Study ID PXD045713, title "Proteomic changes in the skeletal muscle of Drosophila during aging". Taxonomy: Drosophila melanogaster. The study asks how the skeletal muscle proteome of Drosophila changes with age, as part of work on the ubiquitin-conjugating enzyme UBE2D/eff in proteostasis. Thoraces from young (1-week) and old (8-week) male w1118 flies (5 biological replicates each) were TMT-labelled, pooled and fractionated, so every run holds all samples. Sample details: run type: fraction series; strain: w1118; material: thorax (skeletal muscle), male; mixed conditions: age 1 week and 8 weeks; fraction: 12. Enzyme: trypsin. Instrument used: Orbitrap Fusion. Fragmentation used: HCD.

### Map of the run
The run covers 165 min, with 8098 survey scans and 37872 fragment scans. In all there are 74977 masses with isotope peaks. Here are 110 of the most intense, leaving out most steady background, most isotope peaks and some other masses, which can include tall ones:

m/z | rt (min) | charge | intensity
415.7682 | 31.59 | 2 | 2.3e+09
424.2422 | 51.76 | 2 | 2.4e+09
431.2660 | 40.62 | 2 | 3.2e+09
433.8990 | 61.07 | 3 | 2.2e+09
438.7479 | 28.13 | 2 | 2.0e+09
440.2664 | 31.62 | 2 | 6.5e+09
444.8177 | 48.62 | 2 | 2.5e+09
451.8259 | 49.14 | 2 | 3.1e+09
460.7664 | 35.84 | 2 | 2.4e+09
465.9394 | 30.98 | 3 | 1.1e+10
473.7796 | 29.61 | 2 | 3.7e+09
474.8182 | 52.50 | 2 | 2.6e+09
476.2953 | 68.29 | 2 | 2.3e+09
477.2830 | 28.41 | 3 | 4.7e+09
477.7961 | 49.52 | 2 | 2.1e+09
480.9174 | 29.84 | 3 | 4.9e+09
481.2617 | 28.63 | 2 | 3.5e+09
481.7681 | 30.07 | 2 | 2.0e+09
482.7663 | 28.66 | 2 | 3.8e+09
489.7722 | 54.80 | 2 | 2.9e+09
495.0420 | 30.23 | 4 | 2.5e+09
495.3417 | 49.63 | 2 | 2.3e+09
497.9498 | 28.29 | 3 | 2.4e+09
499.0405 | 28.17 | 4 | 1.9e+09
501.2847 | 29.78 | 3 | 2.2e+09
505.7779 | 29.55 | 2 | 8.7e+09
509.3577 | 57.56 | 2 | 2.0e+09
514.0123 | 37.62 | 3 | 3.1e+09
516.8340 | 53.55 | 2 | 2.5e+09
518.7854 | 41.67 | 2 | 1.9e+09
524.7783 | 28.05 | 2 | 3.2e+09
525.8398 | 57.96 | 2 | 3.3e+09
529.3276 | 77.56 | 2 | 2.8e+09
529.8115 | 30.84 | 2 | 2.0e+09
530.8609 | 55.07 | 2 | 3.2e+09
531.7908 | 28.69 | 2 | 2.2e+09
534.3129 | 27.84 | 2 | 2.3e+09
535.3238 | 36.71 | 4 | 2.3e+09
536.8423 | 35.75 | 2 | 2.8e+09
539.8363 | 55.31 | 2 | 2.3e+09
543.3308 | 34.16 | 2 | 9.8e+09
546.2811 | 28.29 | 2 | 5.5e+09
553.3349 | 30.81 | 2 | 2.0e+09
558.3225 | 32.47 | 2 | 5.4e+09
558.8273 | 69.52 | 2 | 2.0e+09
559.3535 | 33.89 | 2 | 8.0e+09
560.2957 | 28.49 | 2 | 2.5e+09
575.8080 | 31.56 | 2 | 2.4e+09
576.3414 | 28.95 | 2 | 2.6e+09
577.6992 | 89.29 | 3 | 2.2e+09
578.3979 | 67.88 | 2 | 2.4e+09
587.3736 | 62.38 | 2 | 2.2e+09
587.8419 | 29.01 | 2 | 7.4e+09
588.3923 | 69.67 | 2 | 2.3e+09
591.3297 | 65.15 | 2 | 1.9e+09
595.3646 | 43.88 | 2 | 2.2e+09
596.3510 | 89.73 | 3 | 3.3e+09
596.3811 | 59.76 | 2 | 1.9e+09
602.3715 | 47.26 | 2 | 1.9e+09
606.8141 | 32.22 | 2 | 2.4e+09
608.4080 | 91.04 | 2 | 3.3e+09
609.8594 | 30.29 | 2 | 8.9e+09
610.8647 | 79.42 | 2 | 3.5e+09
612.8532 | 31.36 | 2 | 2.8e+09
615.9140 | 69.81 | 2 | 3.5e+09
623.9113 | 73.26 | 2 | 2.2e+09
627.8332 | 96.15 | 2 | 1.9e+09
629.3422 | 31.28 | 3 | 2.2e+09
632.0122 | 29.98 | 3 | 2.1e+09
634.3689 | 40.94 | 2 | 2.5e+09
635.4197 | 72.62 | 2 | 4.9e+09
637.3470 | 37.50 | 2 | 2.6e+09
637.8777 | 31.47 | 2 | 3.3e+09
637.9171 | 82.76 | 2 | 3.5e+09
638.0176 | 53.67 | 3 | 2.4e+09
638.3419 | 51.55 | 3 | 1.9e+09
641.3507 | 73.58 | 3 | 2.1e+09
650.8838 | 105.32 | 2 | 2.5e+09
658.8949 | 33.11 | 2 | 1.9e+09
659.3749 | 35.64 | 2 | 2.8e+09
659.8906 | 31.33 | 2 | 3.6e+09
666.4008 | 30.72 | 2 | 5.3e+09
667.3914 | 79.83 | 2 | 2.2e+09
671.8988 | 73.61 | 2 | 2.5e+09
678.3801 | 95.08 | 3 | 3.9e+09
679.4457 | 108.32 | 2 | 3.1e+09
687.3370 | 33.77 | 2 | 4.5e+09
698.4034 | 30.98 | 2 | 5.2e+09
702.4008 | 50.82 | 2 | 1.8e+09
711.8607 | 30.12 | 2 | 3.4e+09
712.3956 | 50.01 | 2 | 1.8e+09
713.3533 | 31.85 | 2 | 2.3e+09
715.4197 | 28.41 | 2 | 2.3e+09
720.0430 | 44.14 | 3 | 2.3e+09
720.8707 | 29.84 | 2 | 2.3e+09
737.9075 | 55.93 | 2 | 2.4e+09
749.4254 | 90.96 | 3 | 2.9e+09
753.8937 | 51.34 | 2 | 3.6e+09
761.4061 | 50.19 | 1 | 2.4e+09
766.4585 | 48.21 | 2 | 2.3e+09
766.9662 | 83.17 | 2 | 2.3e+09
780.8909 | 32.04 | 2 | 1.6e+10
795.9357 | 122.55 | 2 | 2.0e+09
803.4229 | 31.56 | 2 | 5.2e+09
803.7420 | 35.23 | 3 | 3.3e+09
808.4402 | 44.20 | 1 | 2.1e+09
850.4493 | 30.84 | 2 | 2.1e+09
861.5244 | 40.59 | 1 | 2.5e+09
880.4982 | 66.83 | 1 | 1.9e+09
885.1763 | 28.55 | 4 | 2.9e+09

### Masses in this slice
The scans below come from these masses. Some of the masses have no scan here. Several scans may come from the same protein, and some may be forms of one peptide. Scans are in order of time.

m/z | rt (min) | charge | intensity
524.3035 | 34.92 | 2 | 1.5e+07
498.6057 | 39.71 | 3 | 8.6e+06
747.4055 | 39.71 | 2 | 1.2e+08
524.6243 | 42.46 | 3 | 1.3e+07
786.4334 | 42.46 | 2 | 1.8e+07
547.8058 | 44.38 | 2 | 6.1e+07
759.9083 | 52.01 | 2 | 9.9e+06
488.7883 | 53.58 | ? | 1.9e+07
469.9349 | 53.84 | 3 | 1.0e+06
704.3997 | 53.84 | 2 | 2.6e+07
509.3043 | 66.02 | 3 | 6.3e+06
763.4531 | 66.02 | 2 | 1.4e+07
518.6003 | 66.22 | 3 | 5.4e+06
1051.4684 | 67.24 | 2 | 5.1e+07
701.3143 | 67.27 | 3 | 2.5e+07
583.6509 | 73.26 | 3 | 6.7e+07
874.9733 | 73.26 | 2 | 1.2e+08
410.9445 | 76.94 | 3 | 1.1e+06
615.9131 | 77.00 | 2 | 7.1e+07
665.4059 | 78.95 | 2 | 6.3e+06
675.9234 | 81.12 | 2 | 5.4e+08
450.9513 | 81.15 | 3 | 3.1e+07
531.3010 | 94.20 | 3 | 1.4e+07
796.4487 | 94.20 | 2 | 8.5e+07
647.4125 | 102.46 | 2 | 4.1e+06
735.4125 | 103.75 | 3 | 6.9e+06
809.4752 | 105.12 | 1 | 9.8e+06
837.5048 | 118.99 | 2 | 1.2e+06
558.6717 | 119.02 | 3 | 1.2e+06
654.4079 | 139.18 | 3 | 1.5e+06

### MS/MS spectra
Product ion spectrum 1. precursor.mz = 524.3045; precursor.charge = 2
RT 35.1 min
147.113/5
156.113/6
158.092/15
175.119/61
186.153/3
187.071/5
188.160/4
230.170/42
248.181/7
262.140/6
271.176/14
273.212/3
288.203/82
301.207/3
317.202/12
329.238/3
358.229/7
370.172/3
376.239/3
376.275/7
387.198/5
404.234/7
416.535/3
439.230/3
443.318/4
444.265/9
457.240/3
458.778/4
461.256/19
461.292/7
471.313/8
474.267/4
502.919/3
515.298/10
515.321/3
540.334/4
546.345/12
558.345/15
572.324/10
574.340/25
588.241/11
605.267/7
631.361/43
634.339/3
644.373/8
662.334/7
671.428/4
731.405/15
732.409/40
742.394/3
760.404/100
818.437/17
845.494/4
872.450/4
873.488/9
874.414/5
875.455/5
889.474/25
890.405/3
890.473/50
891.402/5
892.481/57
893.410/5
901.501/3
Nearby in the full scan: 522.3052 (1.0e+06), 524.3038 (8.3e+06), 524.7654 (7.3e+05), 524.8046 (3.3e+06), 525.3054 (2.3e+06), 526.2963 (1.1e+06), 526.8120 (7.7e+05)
Hits:
  (tmt)-SSGLGELR (0.99)
Ions assigned: 158.092 is y1-NH3; 175.119 is y1; 187.071 is internal GE; 230.170 is tag ion; 271.176 is y2-NH3; 288.203 is y2; 317.202 is b1; 376.239 is a2; 404.234 is b2; 457.240 is y4-NH3; 461.256 is b3; 474.267 is y4; 515.298 is p-H2O²⁺; 546.345 is a4; 574.340 is b4; 631.361 is b5; 644.373 is y6; 731.405 is y7; 732.409 is a6; 742.394 is b6-H2O; 760.404 is b6; 845.494 is a7; 873.488 is b7

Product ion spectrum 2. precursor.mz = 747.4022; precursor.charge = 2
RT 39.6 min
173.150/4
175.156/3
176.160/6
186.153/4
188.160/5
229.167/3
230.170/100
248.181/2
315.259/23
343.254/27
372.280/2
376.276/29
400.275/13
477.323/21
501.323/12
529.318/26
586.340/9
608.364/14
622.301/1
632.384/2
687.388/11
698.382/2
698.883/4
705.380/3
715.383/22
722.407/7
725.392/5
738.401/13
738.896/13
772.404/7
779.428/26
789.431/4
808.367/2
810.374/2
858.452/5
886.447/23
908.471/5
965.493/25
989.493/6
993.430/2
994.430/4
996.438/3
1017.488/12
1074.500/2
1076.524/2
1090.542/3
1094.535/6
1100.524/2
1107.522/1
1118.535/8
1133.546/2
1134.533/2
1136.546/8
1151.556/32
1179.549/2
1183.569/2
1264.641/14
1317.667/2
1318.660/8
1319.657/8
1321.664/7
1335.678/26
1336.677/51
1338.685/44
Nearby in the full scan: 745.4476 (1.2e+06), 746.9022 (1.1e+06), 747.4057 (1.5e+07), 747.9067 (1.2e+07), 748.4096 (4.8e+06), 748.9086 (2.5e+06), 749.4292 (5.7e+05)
Hits:
  (tmt)-LGEGEGNMTK(tmt) (0.99)
Ions assigned: 230.170 is tag ion; 315.259 is a1; 343.254 is b1; 372.280 is a2; 376.276 is y1; 400.275 is b2; 477.323 is y2; 501.323 is a3; 529.318 is b3; 586.340 is b4; 608.364 is y3; 687.388 is a5; 705.380 is y4-NH3; 715.383 is b5; 722.407 is y4; 738.401 is p-H2O²⁺; 738.896 is p-NH3²⁺; 772.404 is b6; 779.428 is y5; 858.452 is a7; 886.447 is b7; 908.471 is y6; 965.493 is y7; 989.493 is a8; 1017.488 is b8; 1076.524 is y8-H2O; 1090.542 is a9; 1094.535 is y8; 1100.524 is b9-H2O; 1118.535 is b9; 1133.546 is y9-H2O; 1134.533 is y9-NH3; 1151.556 is y9

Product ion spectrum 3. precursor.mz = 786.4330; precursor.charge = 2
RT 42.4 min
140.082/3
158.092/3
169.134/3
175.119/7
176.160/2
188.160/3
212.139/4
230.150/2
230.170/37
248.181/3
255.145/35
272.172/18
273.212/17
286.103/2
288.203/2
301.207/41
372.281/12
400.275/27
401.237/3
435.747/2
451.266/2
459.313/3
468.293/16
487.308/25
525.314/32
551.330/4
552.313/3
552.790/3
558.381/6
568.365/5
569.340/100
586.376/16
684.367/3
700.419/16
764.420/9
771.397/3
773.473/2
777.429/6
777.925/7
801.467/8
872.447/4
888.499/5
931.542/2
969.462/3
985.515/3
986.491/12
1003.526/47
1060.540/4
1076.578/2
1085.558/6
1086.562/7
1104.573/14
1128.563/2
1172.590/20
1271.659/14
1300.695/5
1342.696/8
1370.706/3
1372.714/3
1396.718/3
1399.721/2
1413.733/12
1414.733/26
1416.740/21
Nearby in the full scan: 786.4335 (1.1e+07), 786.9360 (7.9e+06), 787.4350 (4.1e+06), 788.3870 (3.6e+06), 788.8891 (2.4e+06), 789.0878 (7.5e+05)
Hits:
  (tmt)-AVSVNTSDTPVPR (0.99)
Ions assigned: 158.092 is y1-NH3; 175.119 is y1; 230.170 is tag ion; 255.145 is y2-NH3; 272.172 is y2; 273.212 is a1; 301.207 is b1; 372.281 is a2; 400.275 is b2; 451.266 is y4-NH3; 459.313 is a3; 468.293 is y4; 487.308 is b3; 551.330 is y5-H2O; 552.313 is y5-NH3; 558.381 is a4; 568.365 is b4-H2O; 569.340 is y5; 586.376 is b4; 684.367 is y6; 700.419 is b5; 771.397 is y7; 773.473 is a6; 777.429 is p-H2O²⁺; 777.925 is p-NH3²⁺; 801.467 is b6; 872.447 is y8; 888.499 is b7; 969.462 is y9-NH3; 985.515 is b8-H2O; 986.491 is y9; 1003.526 is b8; 1076.578 is a9; 1085.558 is y10; 1086.562 is b9-H2O; 1104.573 is b9; 1172.590 is y11; 1271.659 is y12; 1300.695 is b11

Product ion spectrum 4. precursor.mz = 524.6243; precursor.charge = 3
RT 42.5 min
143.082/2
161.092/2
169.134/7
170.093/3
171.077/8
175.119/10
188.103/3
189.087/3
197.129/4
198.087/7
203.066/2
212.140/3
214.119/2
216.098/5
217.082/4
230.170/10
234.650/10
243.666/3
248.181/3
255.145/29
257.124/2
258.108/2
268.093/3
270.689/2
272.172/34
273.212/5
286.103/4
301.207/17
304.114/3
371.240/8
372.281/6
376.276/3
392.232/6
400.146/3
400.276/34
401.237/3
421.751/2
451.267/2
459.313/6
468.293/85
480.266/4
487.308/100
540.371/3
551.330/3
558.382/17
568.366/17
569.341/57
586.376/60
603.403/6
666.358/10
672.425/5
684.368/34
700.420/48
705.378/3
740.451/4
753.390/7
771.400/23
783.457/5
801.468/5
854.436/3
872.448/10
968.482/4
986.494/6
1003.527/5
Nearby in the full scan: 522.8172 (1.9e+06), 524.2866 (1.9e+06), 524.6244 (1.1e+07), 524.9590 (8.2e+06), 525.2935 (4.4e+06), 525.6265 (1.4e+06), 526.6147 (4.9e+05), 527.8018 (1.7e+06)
Same neutral mass as scan 3, at another charge and at about the same time. Recurring here: that scan's y1, y2, y4, y5, y6, y7, y8 and y9.
Hits:
  (tmt)-AVSVNTSDTPVPR (0.99)
Ions assigned: 161.092 is internal TS-CO; 169.134 is internal PV-CO; 171.077 is internal TS-H2O; 175.119 is y1; 188.103 is internal NT-CO; 189.087 is internal TS; 197.129 is internal PV; 198.087 is internal NT-H2O; 203.066 is internal SD; 214.119 is internal VN; 216.098 is internal NT; 217.082 is internal DT; 230.170 is tag ion; 234.650 is y4²⁺; 255.145 is y2-NH3; 272.172 is y2; 273.212 is a1; 286.103 is internal TSD-H2O; 301.207 is b1; 304.114 is internal TSD; 371.240 is y3; 372.281 is a2; 400.276 is b2; 451.267 is y4-NH3; 459.313 is a3; 468.293 is y4; 487.308 is b3; 551.330 is y5-H2O; 558.382 is a4; 568.366 is b4-H2O; 569.341 is y5; 586.376 is b4; 666.358 is y6-H2O; 672.425 is a5; 684.368 is y6; 700.420 is b5; 753.390 is y7-H2O; 771.400 is y7; 783.457 is b6-H2O; 801.468 is b6; 854.436 is y8-H2O; 872.448 is y8; 968.482 is y9-H2O; 986.494 is y9; 1003.527 is b8

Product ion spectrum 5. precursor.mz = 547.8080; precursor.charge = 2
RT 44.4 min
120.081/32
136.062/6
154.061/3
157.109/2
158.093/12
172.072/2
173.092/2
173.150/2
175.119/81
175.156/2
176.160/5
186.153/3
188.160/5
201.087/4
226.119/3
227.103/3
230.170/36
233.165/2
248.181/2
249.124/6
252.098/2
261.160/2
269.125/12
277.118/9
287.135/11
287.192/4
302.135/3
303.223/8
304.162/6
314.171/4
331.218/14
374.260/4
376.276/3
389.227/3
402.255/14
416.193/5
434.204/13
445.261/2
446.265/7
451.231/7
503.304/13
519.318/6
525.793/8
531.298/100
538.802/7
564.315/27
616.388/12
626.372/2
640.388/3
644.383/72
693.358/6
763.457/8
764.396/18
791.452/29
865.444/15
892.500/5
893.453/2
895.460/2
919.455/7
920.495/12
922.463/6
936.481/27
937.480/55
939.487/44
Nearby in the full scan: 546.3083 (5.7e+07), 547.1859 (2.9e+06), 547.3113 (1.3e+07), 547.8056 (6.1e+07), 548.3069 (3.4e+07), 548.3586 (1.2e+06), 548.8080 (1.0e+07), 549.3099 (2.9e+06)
Hits:
  (tmt)-TAEIFER (0.99)
Ions assigned: 120.081 is immonium F; 157.109 is y1-H2O; 158.093 is y1-NH3; 173.092 is internal AE-CO; 175.119 is y1; 201.087 is internal AE; 230.170 is tag ion; 233.165 is internal IF-CO; 249.124 is internal FE-CO; 261.160 is internal IF; 277.118 is internal FE; 287.135 is y2-NH3; 303.223 is a1; 304.162 is y2; 314.171 is internal AEI; 331.218 is b1; 374.260 is a2; 402.255 is b2; 434.204 is y3-NH3; 451.231 is y3; 503.304 is a3; 531.298 is b3; 538.802 is p-H2O²⁺; 564.315 is y4; 616.388 is a4; 626.372 is b4-H2O; 644.383 is b4; 693.358 is y5; 763.457 is a5; 764.396 is y6; 791.452 is b5; 892.500 is a6; 920.495 is b6

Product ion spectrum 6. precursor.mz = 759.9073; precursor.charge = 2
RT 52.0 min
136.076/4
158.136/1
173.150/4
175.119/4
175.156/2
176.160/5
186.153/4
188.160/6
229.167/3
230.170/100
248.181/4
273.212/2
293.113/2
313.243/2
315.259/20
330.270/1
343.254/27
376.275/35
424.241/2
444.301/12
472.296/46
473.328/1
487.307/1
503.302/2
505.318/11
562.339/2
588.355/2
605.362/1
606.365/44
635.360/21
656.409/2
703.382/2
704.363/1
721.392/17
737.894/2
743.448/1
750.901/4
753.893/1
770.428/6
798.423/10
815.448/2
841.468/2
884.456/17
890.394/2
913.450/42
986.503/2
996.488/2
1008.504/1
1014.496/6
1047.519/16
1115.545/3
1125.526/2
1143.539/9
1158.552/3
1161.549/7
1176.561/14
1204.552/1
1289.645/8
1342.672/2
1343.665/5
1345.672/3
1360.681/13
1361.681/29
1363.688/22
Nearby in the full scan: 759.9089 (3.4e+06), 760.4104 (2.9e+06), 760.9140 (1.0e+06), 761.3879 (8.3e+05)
Hits:
  (tmt)-LEYYDTEK(tmt) (0.99)
Ions assigned: 136.076 is immonium Y; 230.170 is tag ion; 293.113 is internal EY; 315.259 is a1; 343.254 is b1; 376.275 is y1; 444.301 is a2; 472.296 is b2; 487.307 is y2-H2O; 505.318 is y2; 588.355 is y3-H2O; 606.365 is y3; 635.360 is b3; 703.382 is y4-H2O; 704.363 is y4-NH3; 721.392 is y4; 750.901 is p-H2O²⁺; 770.428 is a4; 798.423 is b4; 884.456 is y5; 913.450 is b5; 986.503 is a6; 996.488 is b6-H2O; 1014.496 is b6; 1047.519 is y6; 1115.545 is a7; 1125.526 is b7-H2O; 1143.539 is b7; 1158.552 is y7-H2O; 1176.561 is y7

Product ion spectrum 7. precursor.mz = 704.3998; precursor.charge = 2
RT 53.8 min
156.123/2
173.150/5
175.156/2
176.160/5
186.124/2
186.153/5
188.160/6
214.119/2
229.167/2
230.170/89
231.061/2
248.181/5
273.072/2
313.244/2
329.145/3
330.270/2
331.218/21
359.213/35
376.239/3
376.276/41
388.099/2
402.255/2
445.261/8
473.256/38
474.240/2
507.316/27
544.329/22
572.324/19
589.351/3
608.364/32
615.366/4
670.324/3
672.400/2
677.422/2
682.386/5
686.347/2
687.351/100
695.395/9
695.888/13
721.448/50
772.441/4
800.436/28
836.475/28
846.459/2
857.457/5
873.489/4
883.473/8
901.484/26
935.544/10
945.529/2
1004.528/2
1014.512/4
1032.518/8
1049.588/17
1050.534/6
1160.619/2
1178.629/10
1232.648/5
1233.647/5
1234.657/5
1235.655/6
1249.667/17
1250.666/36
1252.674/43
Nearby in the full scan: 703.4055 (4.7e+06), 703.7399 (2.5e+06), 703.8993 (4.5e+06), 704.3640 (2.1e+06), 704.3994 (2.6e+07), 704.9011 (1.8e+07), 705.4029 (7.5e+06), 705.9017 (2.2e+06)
Hits:
  (tmt)-ENVDLTMK(tmt) (0.99)
Ions assigned: 186.124 is internal NV-CO; 214.119 is internal NV; 230.170 is tag ion; 329.145 is internal NVD; 331.218 is a1; 359.213 is b1; 376.276 is y1; 445.261 is a2; 473.256 is b2; 507.316 is y2; 544.329 is a3; 572.324 is b3; 608.364 is y3; 670.324 is b4-NH3; 687.351 is b4; 695.395 is p-H2O²⁺; 695.888 is p-NH3²⁺; 721.448 is y4; 772.441 is a5; 800.436 is b5; 836.475 is y5; 873.489 is a6; 883.473 is b6-H2O; 901.484 is b6; 935.544 is y6; 1004.528 is a7; 1014.512 is b7-H2O; 1032.518 is b7; 1049.588 is y7

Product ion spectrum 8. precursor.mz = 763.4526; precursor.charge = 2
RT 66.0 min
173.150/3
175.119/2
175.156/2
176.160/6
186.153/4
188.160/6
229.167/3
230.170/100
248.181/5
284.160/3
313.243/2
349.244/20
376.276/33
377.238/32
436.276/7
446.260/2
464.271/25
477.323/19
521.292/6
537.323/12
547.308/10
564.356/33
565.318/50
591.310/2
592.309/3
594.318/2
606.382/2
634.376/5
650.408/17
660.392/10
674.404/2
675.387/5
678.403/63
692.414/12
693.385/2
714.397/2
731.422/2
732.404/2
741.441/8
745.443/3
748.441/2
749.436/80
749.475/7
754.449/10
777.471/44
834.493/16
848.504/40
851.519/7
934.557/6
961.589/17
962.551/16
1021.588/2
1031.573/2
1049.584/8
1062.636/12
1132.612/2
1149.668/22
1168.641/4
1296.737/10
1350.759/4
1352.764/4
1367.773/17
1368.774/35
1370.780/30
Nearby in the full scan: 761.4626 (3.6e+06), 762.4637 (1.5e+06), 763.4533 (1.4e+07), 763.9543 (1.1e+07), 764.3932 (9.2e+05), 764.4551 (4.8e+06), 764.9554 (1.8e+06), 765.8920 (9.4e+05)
Hits:
  (tmt)-FSTLVGQSTK(tmt) (0.99)
Ions assigned: 230.170 is tag ion; 349.244 is a1; 376.276 is y1; 377.238 is b1; 436.276 is a2; 446.260 is b2-H2O; 464.271 is b2; 477.323 is y2; 537.323 is a3; 547.308 is b3-H2O; 564.356 is y3; 565.318 is b3; 650.408 is a4; 660.392 is b4-H2O; 674.404 is y4-H2O; 675.387 is y4-NH3; 678.403 is b4; 692.414 is y4; 731.422 is y5-H2O; 732.404 is y5-NH3; 749.436 is y5; 749.475 is a5; 754.449 is p-H2O²⁺; 777.471 is b5; 834.493 is b6; 848.504 is y6; 934.557 is a7; 961.589 is y7; 962.551 is b7; 1021.588 is a8; 1031.573 is b8-H2O; 1049.584 is b8; 1062.636 is y8; 1132.612 is b9-H2O; 1149.668 is y9

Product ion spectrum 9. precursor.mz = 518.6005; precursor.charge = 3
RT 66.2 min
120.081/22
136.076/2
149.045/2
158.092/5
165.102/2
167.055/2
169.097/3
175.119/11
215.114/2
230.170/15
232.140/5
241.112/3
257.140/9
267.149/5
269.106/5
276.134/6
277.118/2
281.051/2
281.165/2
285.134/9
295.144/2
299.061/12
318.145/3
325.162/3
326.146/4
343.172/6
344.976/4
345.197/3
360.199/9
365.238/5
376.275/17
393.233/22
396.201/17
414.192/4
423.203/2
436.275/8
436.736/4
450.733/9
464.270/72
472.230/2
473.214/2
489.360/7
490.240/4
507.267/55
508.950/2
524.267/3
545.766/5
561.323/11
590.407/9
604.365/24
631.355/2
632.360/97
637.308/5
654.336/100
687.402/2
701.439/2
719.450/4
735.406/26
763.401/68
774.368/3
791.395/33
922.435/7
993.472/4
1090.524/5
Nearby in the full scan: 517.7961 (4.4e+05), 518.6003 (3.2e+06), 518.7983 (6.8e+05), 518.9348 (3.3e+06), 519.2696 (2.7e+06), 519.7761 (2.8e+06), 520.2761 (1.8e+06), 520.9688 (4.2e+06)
Hits:
  (tmt)-YAPAMHFFQGR (0.99)
Ions assigned: 120.081 is immonium F; 136.076 is immonium Y; 158.092 is y1-NH3; 169.097 is internal AP; 175.119 is y1; 215.114 is y2-NH3; 230.170 is tag ion; 232.140 is y2; 241.112 is internal MH-CO; 257.140 is internal HF-CO; 267.149 is internal FF-CO; 269.106 is internal MH; 276.134 is internal FQ; 285.134 is internal HF; 295.144 is internal FF; 343.172 is y3-NH3; 360.199 is y3; 365.238 is a1; 393.233 is b1; 396.201 is y6²⁺; 423.203 is internal FFQ; 436.275 is a2; 450.733 is b6²⁺; 464.270 is b2; 490.240 is y4-NH3; 507.267 is y4; 524.267 is b7²⁺; 545.766 is y9²⁺; 561.323 is b3; 604.365 is a4; 632.360 is b4; 637.308 is y5-NH3; 654.336 is y5; 735.406 is a5; 763.401 is b5; 774.368 is y6-NH3; 791.395 is y6; 922.435 is y7; 993.472 is y8; 1090.524 is y9

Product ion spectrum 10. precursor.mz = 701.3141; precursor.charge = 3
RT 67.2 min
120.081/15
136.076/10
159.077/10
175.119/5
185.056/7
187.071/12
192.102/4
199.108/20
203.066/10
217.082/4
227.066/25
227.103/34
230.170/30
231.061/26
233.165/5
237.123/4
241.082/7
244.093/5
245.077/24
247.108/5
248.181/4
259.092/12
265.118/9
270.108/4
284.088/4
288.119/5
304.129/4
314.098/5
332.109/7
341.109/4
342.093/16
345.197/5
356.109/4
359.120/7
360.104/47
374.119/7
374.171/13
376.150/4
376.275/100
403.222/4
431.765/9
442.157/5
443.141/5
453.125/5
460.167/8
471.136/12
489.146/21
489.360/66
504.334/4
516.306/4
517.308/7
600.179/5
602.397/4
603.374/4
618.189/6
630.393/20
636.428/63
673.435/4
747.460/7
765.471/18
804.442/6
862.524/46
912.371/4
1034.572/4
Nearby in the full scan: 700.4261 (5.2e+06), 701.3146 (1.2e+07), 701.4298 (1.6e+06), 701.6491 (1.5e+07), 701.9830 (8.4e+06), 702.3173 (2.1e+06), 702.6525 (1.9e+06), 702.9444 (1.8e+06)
Hits:
  (ac)-SDDEEYTGEGDPEFIK(tmt) (0.99)
Ions assigned: 120.081 is immonium F; 136.076 is immonium Y; 159.077 is internal TG; 187.071 is internal GE; 199.108 is internal PE-CO; 203.066 is internal DD-CO; 217.082 is a2; 227.066 is b2-H2O; 227.103 is internal PE; 230.170 is tag ion; 231.061 is internal DD; 237.123 is internal YT-CO; 241.082 is internal EE-H2O; 244.093 is internal GEG; 245.077 is b2; 247.108 is internal YT-H2O; 259.092 is internal EE; 265.118 is internal YT; 270.108 is internal GDP; 288.119 is internal TGE; 332.109 is a3; 342.093 is b3-H2O; 356.109 is internal DEE-H2O; 359.120 is internal GEGD; 360.104 is b3; 374.119 is internal DEE; 374.171 is internal PEF; 376.275 is y1; 431.765 is y5²⁺; 471.136 is b4-H2O; 489.146 is b4; 489.360 is y2; 600.179 is b5-H2O; 618.189 is b5; 636.428 is y3; 747.460 is y4-H2O; 765.471 is y4; 862.524 is y5; 1034.572 is y7

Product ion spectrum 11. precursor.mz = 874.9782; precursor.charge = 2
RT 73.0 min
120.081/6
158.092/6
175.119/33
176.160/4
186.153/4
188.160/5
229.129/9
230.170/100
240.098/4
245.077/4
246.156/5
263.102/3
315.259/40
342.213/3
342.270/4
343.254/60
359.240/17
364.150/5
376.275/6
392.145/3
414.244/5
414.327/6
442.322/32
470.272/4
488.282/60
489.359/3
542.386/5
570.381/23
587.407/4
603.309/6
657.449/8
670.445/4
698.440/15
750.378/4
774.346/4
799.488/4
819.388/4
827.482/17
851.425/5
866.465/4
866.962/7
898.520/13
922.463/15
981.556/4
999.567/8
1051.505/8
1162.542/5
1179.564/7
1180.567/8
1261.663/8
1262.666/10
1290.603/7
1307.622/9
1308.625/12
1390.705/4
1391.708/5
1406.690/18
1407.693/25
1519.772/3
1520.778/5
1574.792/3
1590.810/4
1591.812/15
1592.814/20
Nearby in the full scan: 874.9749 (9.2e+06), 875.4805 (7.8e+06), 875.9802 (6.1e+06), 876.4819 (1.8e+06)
Hits:
  (tmt)-IVQQEATFDELAR (0.90)
Ions assigned: 120.081 is immonium F; 158.092 is y1-NH3; 175.119 is y1; 229.129 is y2-NH3; 230.170 is tag ion; 245.077 is internal DE; 246.156 is y2; 263.102 is internal FD; 315.259 is a1; 342.213 is y3-NH3; 343.254 is b1; 359.240 is y3; 364.150 is internal TFD; 392.145 is internal FDE; 414.327 is a2; 442.322 is b2; 470.272 is y4-H2O; 488.282 is y4; 542.386 is a3; 570.381 is b3; 603.309 is y5; 670.445 is a4; 698.440 is b4; 750.378 is y6; 799.488 is a5; 827.482 is b5; 851.425 is y7; 866.465 is p-NH3²⁺; 866.962 is p-NH3²⁺ M+1; 898.520 is b6; 922.463 is y8; 981.556 is b7-H2O; 999.567 is b7; 1051.505 is y9; 1162.542 is y10-NH3; 1179.564 is y10; 1180.567 is y10 M+1; 1261.663 is b9; 1262.666 is b9 M+1; 1290.603 is y11-NH3; 1307.622 is y11; 1308.625 is y11 M+1; 1390.705 is b10; 1391.708 is b10 M+1; 1406.690 is y12; 1407.693 is y12 M+1

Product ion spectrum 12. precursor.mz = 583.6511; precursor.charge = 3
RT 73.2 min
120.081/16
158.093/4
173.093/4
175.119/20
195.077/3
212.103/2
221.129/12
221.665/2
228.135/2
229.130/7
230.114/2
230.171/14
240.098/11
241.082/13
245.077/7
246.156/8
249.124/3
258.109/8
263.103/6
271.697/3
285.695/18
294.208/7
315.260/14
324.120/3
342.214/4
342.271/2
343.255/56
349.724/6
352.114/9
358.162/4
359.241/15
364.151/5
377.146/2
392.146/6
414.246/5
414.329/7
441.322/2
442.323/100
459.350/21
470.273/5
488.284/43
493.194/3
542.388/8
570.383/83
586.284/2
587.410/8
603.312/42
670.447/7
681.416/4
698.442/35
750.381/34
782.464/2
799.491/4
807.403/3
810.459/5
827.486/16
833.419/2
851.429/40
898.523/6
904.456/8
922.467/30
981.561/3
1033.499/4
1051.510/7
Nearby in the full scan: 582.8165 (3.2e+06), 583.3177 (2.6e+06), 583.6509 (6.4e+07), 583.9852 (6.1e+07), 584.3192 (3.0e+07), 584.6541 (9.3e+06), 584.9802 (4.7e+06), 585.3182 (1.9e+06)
The same neutral mass as scan 11, at another charge and at about the same time. Shared peaks include scan 11's y2, y3, y4, y5, y6, y7, y8 and y9.
Hits:
  (tmt)-IVQQEATFDELAR (0.99)
Ions assigned: 120.081 is immonium F; 158.093 is y1-NH3; 173.093 is internal AT; 175.119 is y1; 221.129 is internal TF-CO; 228.135 is internal VQ; 229.130 is y2-NH3; 230.114 is internal QE-CO; 230.171 is tag ion; 240.098 is internal QE-H2O; 245.077 is internal DE; 246.156 is y2; 249.124 is internal TF; 258.109 is internal QE; 263.103 is internal FD; 315.260 is a1; 342.214 is y3-NH3; 343.255 is b1; 358.162 is internal DEL; 359.241 is y3; 364.151 is internal TFD; 392.146 is internal FDE; 414.329 is a2; 442.323 is b2; 470.273 is y4-H2O; 488.284 is y4; 493.194 is internal TFDE; 542.388 is a3; 570.383 is b3; 586.284 is y5-NH3; 603.312 is y5; 670.447 is a4; 681.416 is b4-NH3; 698.442 is b4; 750.381 is y6; 799.491 is a5; 810.459 is b5-NH3; 827.486 is b5; 833.419 is y7-H2O; 851.429 is y7; 898.523 is b6; 904.456 is y8-H2O; 922.467 is y8; 981.561 is b7-H2O; 1033.499 is y9-H2O; 1051.510 is y9

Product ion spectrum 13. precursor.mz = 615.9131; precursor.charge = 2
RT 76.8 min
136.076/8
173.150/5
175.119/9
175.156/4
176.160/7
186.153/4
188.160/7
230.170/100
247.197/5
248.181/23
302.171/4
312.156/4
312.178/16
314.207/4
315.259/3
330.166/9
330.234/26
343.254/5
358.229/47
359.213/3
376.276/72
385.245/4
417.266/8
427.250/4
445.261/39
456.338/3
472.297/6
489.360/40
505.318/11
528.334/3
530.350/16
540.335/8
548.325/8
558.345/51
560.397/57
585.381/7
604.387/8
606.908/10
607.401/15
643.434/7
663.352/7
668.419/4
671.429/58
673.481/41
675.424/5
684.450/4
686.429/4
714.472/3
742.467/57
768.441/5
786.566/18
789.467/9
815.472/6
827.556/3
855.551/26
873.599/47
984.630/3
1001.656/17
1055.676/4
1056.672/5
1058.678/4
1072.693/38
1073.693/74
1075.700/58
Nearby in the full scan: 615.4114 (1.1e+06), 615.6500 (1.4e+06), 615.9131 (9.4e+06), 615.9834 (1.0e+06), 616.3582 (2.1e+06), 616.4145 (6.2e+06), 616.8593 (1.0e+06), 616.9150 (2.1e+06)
Hits:
  (tmt)-QSLLALK(tmt) (0.85)
  (tmt)-QSIIAIK(tmt) (0.15)
The I/L forms fit the peaks equally well.
Ions assigned under the best match: 230.170 is tag ion; 314.207 is internal SLL; 330.234 is a1; 358.229 is b1; 376.276 is y1; 385.245 is internal SLLA; 417.266 is a2; 427.250 is b2-H2O; 445.261 is b2; 489.360 is y2; 530.350 is a3; 540.335 is b3-H2O; 558.345 is b3; 560.397 is y3; 606.908 is p-H2O²⁺; 607.401 is p-NH3²⁺; 643.434 is a4; 671.429 is b4; 673.481 is y4; 714.472 is a5; 742.467 is b5; 786.566 is y5; 827.556 is a6; 855.551 is b6; 873.599 is y6

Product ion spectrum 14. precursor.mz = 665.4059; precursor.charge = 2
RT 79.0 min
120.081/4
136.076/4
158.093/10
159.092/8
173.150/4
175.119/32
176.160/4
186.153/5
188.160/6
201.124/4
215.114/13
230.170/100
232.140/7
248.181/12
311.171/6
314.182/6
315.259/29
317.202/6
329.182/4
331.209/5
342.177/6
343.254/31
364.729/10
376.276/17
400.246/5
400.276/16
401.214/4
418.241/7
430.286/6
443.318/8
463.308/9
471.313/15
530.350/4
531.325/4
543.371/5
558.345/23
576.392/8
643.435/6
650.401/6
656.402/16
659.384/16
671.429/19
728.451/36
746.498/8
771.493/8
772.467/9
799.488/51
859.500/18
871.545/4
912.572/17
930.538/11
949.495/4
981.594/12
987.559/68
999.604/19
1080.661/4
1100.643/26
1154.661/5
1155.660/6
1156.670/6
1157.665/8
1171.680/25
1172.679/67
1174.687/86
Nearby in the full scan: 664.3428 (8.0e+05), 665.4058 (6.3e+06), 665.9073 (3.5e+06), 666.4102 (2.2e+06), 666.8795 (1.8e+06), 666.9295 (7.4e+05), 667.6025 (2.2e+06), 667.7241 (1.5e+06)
Hits:
  (tmt)-LGASLGALSVGR (0.99)
Ions assigned: 158.093 is y1-NH3; 175.119 is y1; 201.124 is internal SL; 215.114 is y2-NH3; 230.170 is tag ion; 232.140 is y2; 314.182 is y3-NH3; 315.259 is a1; 329.182 is internal GASL; 331.209 is y3; 343.254 is b1; 400.276 is b2; 401.214 is y4-NH3; 418.241 is y4; 443.318 is a3; 471.313 is b3; 530.350 is a4; 531.325 is y5; 558.345 is b4; 643.435 is a5; 656.402 is p-H2O²⁺; 659.384 is y7; 671.429 is b5; 728.451 is b6; 771.493 is a7; 772.467 is y8; 799.488 is b7; 859.500 is y9; 912.572 is b8; 930.538 is y10; 981.594 is b9-H2O; 987.559 is y11; 999.604 is b9; 1080.661 is b10-H2O

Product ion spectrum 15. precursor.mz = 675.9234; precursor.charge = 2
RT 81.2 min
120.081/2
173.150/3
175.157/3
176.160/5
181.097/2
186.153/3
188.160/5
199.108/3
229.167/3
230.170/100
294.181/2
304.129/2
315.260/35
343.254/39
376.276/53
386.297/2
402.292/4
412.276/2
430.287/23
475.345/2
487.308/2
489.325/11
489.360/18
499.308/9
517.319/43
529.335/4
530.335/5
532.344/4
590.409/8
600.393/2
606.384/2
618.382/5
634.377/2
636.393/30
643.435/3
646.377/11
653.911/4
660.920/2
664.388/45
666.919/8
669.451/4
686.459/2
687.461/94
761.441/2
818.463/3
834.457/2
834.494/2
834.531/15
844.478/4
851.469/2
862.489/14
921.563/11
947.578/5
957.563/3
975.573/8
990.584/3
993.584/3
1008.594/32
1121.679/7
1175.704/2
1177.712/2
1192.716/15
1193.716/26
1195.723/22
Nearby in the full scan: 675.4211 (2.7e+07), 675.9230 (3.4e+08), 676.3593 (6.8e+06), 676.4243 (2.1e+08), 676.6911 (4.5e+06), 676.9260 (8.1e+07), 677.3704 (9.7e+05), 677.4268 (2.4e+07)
Hits:
  (tmt)-ISSFPTIK(tmt) (0.99)
Ions assigned: 120.081 is immonium F; 181.097 is internal PT-H2O; 199.108 is internal PT; 230.170 is tag ion; 315.260 is a1; 343.254 is b1; 376.276 is y1; 402.292 is a2; 412.276 is b2-H2O; 430.287 is b2; 489.325 is a3; 489.360 is y2; 499.308 is b3-H2O; 517.319 is b3; 590.409 is y3; 636.393 is a4; 646.377 is b4-H2O; 664.388 is b4; 666.919 is p-H2O²⁺; 669.451 is y4-H2O; 687.461 is y4; 761.441 is b5; 834.494 is a6; 834.531 is y5; 844.478 is b6-H2O; 862.489 is b6; 921.563 is y6; 947.578 is a7; 957.563 is b7-H2O; 975.573 is b7; 990.584 is y7-H2O; 1008.594 is y7

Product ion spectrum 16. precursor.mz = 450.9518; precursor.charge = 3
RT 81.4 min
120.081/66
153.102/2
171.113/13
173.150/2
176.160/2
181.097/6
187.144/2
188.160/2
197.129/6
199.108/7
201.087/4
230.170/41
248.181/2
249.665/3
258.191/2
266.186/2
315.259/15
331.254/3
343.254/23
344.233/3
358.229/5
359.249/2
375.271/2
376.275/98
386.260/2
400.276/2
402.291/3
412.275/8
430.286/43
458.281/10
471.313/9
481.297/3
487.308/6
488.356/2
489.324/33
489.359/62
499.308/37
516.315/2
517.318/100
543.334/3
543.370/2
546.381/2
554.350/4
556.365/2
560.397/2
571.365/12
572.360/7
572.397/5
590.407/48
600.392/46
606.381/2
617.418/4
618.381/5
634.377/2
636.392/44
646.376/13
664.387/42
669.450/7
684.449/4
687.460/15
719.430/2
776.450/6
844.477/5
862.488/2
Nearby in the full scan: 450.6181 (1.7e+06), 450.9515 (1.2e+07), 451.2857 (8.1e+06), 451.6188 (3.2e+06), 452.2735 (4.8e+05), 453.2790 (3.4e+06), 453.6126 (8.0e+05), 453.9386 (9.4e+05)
The same neutral mass as scan 15, at another charge and at about the same time. The peaks in common include scan 15's b2, b3, b4, b6, y1, y2, y3 and y4.
Hits:
  (tmt)-ISSFPTIK(tmt) (0.99)
Ions assigned: 120.081 is immonium F; 171.113 is internal PT-CO; 181.097 is internal PT-H2O; 199.108 is internal PT; 230.170 is tag ion; 315.259 is a1; 343.254 is b1; 344.233 is y4²⁺; 359.249 is y1-NH3; 376.275 is y1; 402.291 is a2; 412.275 is b2-H2O; 430.286 is b2; 489.324 is a3; 489.359 is y2; 499.308 is b3-H2O; 517.318 is b3; 572.397 is y3-H2O; 590.407 is y3; 636.392 is a4; 646.376 is b4-H2O; 664.387 is b4; 669.450 is y4-H2O; 687.460 is y4; 844.477 is b6-H2O; 862.488 is b6

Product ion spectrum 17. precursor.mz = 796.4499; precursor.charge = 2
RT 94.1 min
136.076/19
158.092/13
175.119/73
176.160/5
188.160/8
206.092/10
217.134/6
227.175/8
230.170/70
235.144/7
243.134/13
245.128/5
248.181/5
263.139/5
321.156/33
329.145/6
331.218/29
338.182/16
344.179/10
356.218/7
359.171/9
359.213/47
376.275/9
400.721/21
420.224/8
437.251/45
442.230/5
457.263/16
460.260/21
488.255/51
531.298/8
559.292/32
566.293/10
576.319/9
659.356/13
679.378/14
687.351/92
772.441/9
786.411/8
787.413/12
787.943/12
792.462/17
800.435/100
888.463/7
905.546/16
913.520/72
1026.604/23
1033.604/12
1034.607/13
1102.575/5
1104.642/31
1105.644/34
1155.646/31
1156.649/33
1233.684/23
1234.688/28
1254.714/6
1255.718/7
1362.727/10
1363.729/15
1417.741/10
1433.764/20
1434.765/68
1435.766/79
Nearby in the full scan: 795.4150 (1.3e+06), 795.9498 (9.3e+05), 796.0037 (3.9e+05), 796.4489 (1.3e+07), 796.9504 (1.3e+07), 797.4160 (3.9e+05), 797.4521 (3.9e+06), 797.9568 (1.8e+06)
Hits:
  (tmt)-EEAQLLLEVYR (0.99)
Ions assigned: 136.076 is immonium Y; 158.092 is y1-NH3; 175.119 is y1; 227.175 is internal LL; 230.170 is tag ion; 235.144 is internal VY-CO; 243.134 is internal LE; 263.139 is internal VY; 321.156 is y2-NH3; 329.145 is internal EAQ; 331.218 is a1; 338.182 is y2; 356.218 is internal LLE; 359.213 is b1; 420.224 is y3-NH3; 437.251 is y3; 442.230 is internal EAQL; 460.260 is a2; 488.255 is b2; 531.298 is a3; 559.292 is b3; 566.293 is y4; 659.356 is a4; 679.378 is y5; 687.351 is b4; 772.441 is a5; 792.462 is y6; 800.435 is b5; 905.546 is y7; 913.520 is b6; 1026.604 is b7; 1033.604 is y8; 1034.607 is y8 M+1; 1104.642 is y9; 1105.644 is y9 M+1; 1155.646 is b8; 1156.649 is b8 M+1; 1233.684 is y10; 1234.688 is y10 M+1; 1254.714 is b9; 1255.718 is b9 M+1

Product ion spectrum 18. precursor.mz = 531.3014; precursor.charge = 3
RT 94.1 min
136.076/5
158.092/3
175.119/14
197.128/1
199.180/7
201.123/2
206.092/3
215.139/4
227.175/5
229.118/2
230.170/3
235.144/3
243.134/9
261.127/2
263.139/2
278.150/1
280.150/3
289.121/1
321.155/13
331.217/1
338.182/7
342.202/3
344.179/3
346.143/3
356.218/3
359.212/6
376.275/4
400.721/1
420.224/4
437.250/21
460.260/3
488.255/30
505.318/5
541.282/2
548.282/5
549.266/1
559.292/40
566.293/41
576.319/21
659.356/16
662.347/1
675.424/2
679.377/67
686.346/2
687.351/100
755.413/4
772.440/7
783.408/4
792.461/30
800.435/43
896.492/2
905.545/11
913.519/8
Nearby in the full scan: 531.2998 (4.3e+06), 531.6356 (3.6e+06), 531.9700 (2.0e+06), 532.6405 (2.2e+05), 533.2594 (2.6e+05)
Same neutral mass as scan 17, at another charge and at about the same time. Shared peaks include scan 17's b6, y1, y2, y3, y4, y5, y6 and y7.
Hits:
  (tmt)-EEAQLLLEVYR (0.99)
Ions assigned: 136.076 is immonium Y; 158.092 is y1-NH3; 175.119 is y1; 199.180 is internal LL-CO; 201.123 is internal EV-CO; 215.139 is internal LE-CO; 227.175 is internal LL; 229.118 is internal EV; 230.170 is tag ion; 235.144 is internal VY-CO; 243.134 is internal LE; 263.139 is internal VY; 321.155 is y2-NH3; 331.217 is a1; 338.182 is y2; 342.202 is internal LEV; 356.218 is internal LLE; 359.212 is b1; 420.224 is y3-NH3; 437.250 is y3; 460.260 is a2; 488.255 is b2; 541.282 is b3-H2O; 548.282 is y4-H2O; 549.266 is y4-NH3; 559.292 is b3; 566.293 is y4; 659.356 is a4; 662.347 is y5-NH3; 679.377 is y5; 687.351 is b4; 772.440 is a5; 783.408 is b5-NH3; 792.461 is y6; 800.435 is b5; 896.492 is b6-NH3; 905.545 is y7; 913.519 is b6

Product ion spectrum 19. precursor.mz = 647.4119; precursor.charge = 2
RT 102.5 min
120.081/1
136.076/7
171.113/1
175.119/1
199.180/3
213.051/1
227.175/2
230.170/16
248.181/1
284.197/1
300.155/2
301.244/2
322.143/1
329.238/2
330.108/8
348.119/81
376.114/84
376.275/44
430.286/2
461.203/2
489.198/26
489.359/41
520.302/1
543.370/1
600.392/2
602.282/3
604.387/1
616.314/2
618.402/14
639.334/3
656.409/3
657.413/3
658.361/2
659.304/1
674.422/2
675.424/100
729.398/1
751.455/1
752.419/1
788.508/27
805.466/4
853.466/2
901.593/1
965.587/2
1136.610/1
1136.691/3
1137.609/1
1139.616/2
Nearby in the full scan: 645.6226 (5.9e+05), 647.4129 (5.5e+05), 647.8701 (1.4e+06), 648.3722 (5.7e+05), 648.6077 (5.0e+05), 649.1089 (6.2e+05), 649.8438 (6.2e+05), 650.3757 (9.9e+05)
Hits:
  (tmt)-ISFLDIK(tmt) (0.40)
  (tmt)-ISLFDIK(tmt) (0.10)
The order of two neighbouring residues is in doubt.
Ions assigned under the best match: 120.081 is immonium F; 230.170 is tag ion; 376.275 is y1; 430.286 is b2; 489.359 is y2; 604.387 is y3; 805.466 is b5
Further peaks fit a co-eluting peptide: (tmt)-FFDITPIGR, charge 2, m/z 647.87; its peaks: 175.119 is y1; 639.334 is b3; 656.409 is y6; 752.419 is b4; 853.466 is b5

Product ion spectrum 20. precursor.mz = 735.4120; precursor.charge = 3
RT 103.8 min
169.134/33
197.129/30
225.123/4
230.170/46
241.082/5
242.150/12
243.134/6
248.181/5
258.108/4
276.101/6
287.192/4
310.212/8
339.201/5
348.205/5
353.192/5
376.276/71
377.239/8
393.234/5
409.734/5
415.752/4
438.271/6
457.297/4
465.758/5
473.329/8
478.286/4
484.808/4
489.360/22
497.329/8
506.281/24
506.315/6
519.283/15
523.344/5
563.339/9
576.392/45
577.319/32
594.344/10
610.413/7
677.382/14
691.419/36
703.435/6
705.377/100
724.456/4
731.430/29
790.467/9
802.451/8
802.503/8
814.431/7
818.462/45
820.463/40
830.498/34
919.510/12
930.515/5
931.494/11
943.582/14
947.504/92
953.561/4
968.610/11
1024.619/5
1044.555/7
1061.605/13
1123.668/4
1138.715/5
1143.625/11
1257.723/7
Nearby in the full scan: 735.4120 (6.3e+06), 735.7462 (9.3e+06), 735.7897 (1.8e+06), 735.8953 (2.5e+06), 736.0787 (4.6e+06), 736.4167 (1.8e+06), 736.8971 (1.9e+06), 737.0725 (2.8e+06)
Hits:
  (tmt)-FEAQLEPVLQEDSLK(tmt) (0.99)
Ions assigned: 169.134 is internal PV-CO; 197.129 is internal PV; 225.123 is internal LE-H2O; 230.170 is tag ion; 242.150 is internal QL; 243.134 is internal LE; 258.108 is internal QE; 310.212 is internal PVL; 376.276 is y1; 377.239 is b1; 438.271 is internal PVLQ; 465.758 is y6-H2O²⁺; 478.286 is a2; 489.360 is y2; 506.281 is b2; 576.392 is y3; 577.319 is b3; 677.382 is a4; 691.419 is y4; 705.377 is b4; 790.467 is a5; 802.451 is y5-H2O; 818.462 is b5; 820.463 is y5; 919.510 is a6; 930.515 is y6-H2O; 931.494 is y6-NH3; 947.504 is b6; 1044.555 is b7; 1061.605 is y7; 1143.625 is b8; 1257.723 is y9

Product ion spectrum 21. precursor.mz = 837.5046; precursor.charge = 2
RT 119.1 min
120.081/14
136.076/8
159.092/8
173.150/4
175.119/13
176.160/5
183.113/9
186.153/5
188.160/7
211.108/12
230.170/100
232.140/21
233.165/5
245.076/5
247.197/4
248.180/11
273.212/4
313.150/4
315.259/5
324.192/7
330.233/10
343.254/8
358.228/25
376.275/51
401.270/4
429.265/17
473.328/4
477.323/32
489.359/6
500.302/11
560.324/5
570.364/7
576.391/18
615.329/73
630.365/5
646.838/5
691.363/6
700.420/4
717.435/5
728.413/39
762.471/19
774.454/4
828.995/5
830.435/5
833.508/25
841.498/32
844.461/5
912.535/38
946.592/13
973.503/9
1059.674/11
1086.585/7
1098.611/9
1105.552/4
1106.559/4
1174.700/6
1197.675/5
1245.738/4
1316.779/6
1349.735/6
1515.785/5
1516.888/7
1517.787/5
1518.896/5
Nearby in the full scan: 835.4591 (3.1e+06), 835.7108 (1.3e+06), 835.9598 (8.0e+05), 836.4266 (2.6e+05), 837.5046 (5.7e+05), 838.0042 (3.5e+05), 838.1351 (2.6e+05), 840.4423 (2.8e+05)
Hits:
  (tmt)-QAADIIAWVTK(tmt) (0.99)
Ions assigned: 159.092 is immonium W; 230.170 is tag ion; 330.233 is a1; 358.228 is b1; 376.275 is y1; 401.270 is a2; 429.265 is b2; 477.323 is y2; 500.302 is b3; 576.391 is y3; 615.329 is b4; 700.420 is a5; 728.413 is b5; 762.471 is y4; 828.995 is p-NH3²⁺; 833.508 is y5; 841.498 is b6; 912.535 is b7; 946.592 is y6; 1059.674 is y7; 1098.611 is b8; 1174.700 is y8; 1197.675 is b9; 1245.738 is y9; 1316.779 is y10

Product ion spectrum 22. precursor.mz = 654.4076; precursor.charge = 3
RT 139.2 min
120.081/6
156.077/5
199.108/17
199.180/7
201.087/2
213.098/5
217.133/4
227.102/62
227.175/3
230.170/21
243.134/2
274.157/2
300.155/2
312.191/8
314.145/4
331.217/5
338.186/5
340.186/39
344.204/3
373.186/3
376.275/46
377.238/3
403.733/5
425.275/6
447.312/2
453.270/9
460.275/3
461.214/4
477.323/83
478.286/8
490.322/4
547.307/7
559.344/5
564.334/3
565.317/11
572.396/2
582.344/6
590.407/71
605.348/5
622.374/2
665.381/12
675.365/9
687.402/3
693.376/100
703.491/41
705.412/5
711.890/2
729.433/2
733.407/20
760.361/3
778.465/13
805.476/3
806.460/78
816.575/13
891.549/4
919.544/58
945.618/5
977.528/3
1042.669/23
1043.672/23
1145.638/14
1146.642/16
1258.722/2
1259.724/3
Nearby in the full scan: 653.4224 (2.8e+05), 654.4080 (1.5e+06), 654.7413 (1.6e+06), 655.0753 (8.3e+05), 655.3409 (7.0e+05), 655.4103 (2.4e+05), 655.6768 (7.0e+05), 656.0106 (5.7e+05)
Hits:
  (tmt)-TFSQILPEIIITK(tmt) (0.99)
Ions assigned: 120.081 is immonium F; 199.108 is internal PE-CO; 199.180 is internal IL-CO; 227.102 is internal PE; 227.175 is internal IL; 230.170 is tag ion; 243.134 is internal EI; 331.217 is b1; 340.186 is internal LPE; 376.275 is y1; 453.270 is internal ILPE; 460.275 is b2-H2O; 477.323 is y2; 478.286 is b2; 547.307 is b3-H2O; 565.317 is b3; 572.396 is y3-H2O; 590.407 is y3; 665.381 is a4; 675.365 is b4-H2O; 693.376 is b4; 703.491 is y4; 778.465 is a5; 806.460 is b5; 816.575 is y5; 891.549 is a6; 919.544 is b6; 945.618 is y6; 1042.669 is y7; 1043.672 is y7 M+1; 1145.638 is b8; 1146.642 is b8 M+1; 1258.722 is b9; 1259.724 is b9 M+1

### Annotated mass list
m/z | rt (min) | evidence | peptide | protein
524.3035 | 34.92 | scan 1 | (tmt)-SSGLGELR | Acox3
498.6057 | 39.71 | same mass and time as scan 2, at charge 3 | (tmt)-LGEGEGNMTK(tmt) | Snx6
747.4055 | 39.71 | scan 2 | (tmt)-LGEGEGNMTK(tmt) | Snx6
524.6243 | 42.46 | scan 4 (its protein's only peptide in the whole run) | (tmt)-AVSVNTSDTPVPR | Snr1 (rests on one peptide)
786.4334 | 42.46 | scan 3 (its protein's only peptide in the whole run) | (tmt)-AVSVNTSDTPVPR | Snr1 (rests on one peptide)
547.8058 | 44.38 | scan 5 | (tmt)-TAEIFER | Snx6
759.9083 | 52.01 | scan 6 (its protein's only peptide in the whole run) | (tmt)-LEYYDTEK(tmt) | chico (rests on one peptide)
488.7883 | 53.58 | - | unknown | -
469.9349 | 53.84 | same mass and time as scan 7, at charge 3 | (tmt)-ENVDLTMK(tmt) | Acox3
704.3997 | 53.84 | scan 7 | (tmt)-ENVDLTMK(tmt) | Acox3
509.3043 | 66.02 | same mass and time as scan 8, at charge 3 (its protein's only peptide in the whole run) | (tmt)-FSTLVGQSTK(tmt) | Sps2 (rests on one peptide)
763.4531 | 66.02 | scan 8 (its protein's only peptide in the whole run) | (tmt)-FSTLVGQSTK(tmt) | Sps2 (rests on one peptide)
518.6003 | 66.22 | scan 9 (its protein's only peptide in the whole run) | (tmt)-YAPAMHFFQGR | Adgf-D (rests on one peptide)
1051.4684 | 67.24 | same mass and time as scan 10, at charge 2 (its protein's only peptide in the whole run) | (ac)-SDDEEYTGEGDPEFIK(tmt) | Isoform 6 of Troponin T, skeletal muscle (P19351-6) (or a close relative) (rests on one peptide)
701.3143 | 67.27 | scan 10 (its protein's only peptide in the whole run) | (ac)-SDDEEYTGEGDPEFIK(tmt) | Isoform 6 of Troponin T, skeletal muscle (P19351-6) (or a close relative) (rests on one peptide)
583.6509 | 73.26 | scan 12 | (tmt)-IVQQEATFDELAR | dod
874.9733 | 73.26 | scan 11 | (tmt)-IVQQEATFDELAR | dod
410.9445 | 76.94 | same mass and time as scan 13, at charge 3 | (tmt)-QSLLALK(tmt) | Snx6
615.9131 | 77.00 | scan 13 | (tmt)-QSLLALK(tmt) | Snx6
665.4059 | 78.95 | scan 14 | (tmt)-LGASLGALSVGR | Acox3
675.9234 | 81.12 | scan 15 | (tmt)-ISSFPTIK(tmt) | Pdi
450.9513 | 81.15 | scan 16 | (tmt)-ISSFPTIK(tmt) | Pdi
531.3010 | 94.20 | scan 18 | (tmt)-EEAQLLLEVYR | dod
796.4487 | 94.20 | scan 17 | (tmt)-EEAQLLLEVYR | dod
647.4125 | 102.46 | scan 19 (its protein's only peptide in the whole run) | (tmt)-ISFLDIK(tmt) (only a guess) | CLS, if the peptide is right (rests on one peptide)
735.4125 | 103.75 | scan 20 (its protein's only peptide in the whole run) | (tmt)-FEAQLEPVLQEDSLK(tmt) | Cog2 (rests on one peptide)
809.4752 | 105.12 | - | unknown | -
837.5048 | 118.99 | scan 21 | (tmt)-QAADIIAWVTK(tmt) | Pdi
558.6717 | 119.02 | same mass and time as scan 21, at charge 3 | (tmt)-QAADIIAWVTK(tmt) | Pdi
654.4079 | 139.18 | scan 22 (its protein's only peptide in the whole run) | (tmt)-TFSQILPEIIITK(tmt) | Haspin (rests on one peptide)

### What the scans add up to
- Scans 1, 7 and 14: 3 peptides of Acyl-coenzyme A oxidase (Acox3, B7Z028). These scans cover residues 328-339, 408-415 and 463-470 of its 724 residues.
- Scans 2, 5 and 13: 3 peptides of Sorting nexin 6, isoform B (Snx6, M9NDI3). These scans cover residues 152-161, 313-319 and 446-452 of its 455 residues.
- Scans 11, 12, 17 and 18: 2 peptides of Putative peptidyl-prolyl cis-trans isomerase dodo (dod, P54353). These scans cover residues 86-96 and 99-111 of its 166 residues.
- Scans 15, 16 and 21: 2 peptides of Protein disulfide-isomerase (Pdi, P54399). These scans cover residues 121-131 and 437-444 of its 496 residues.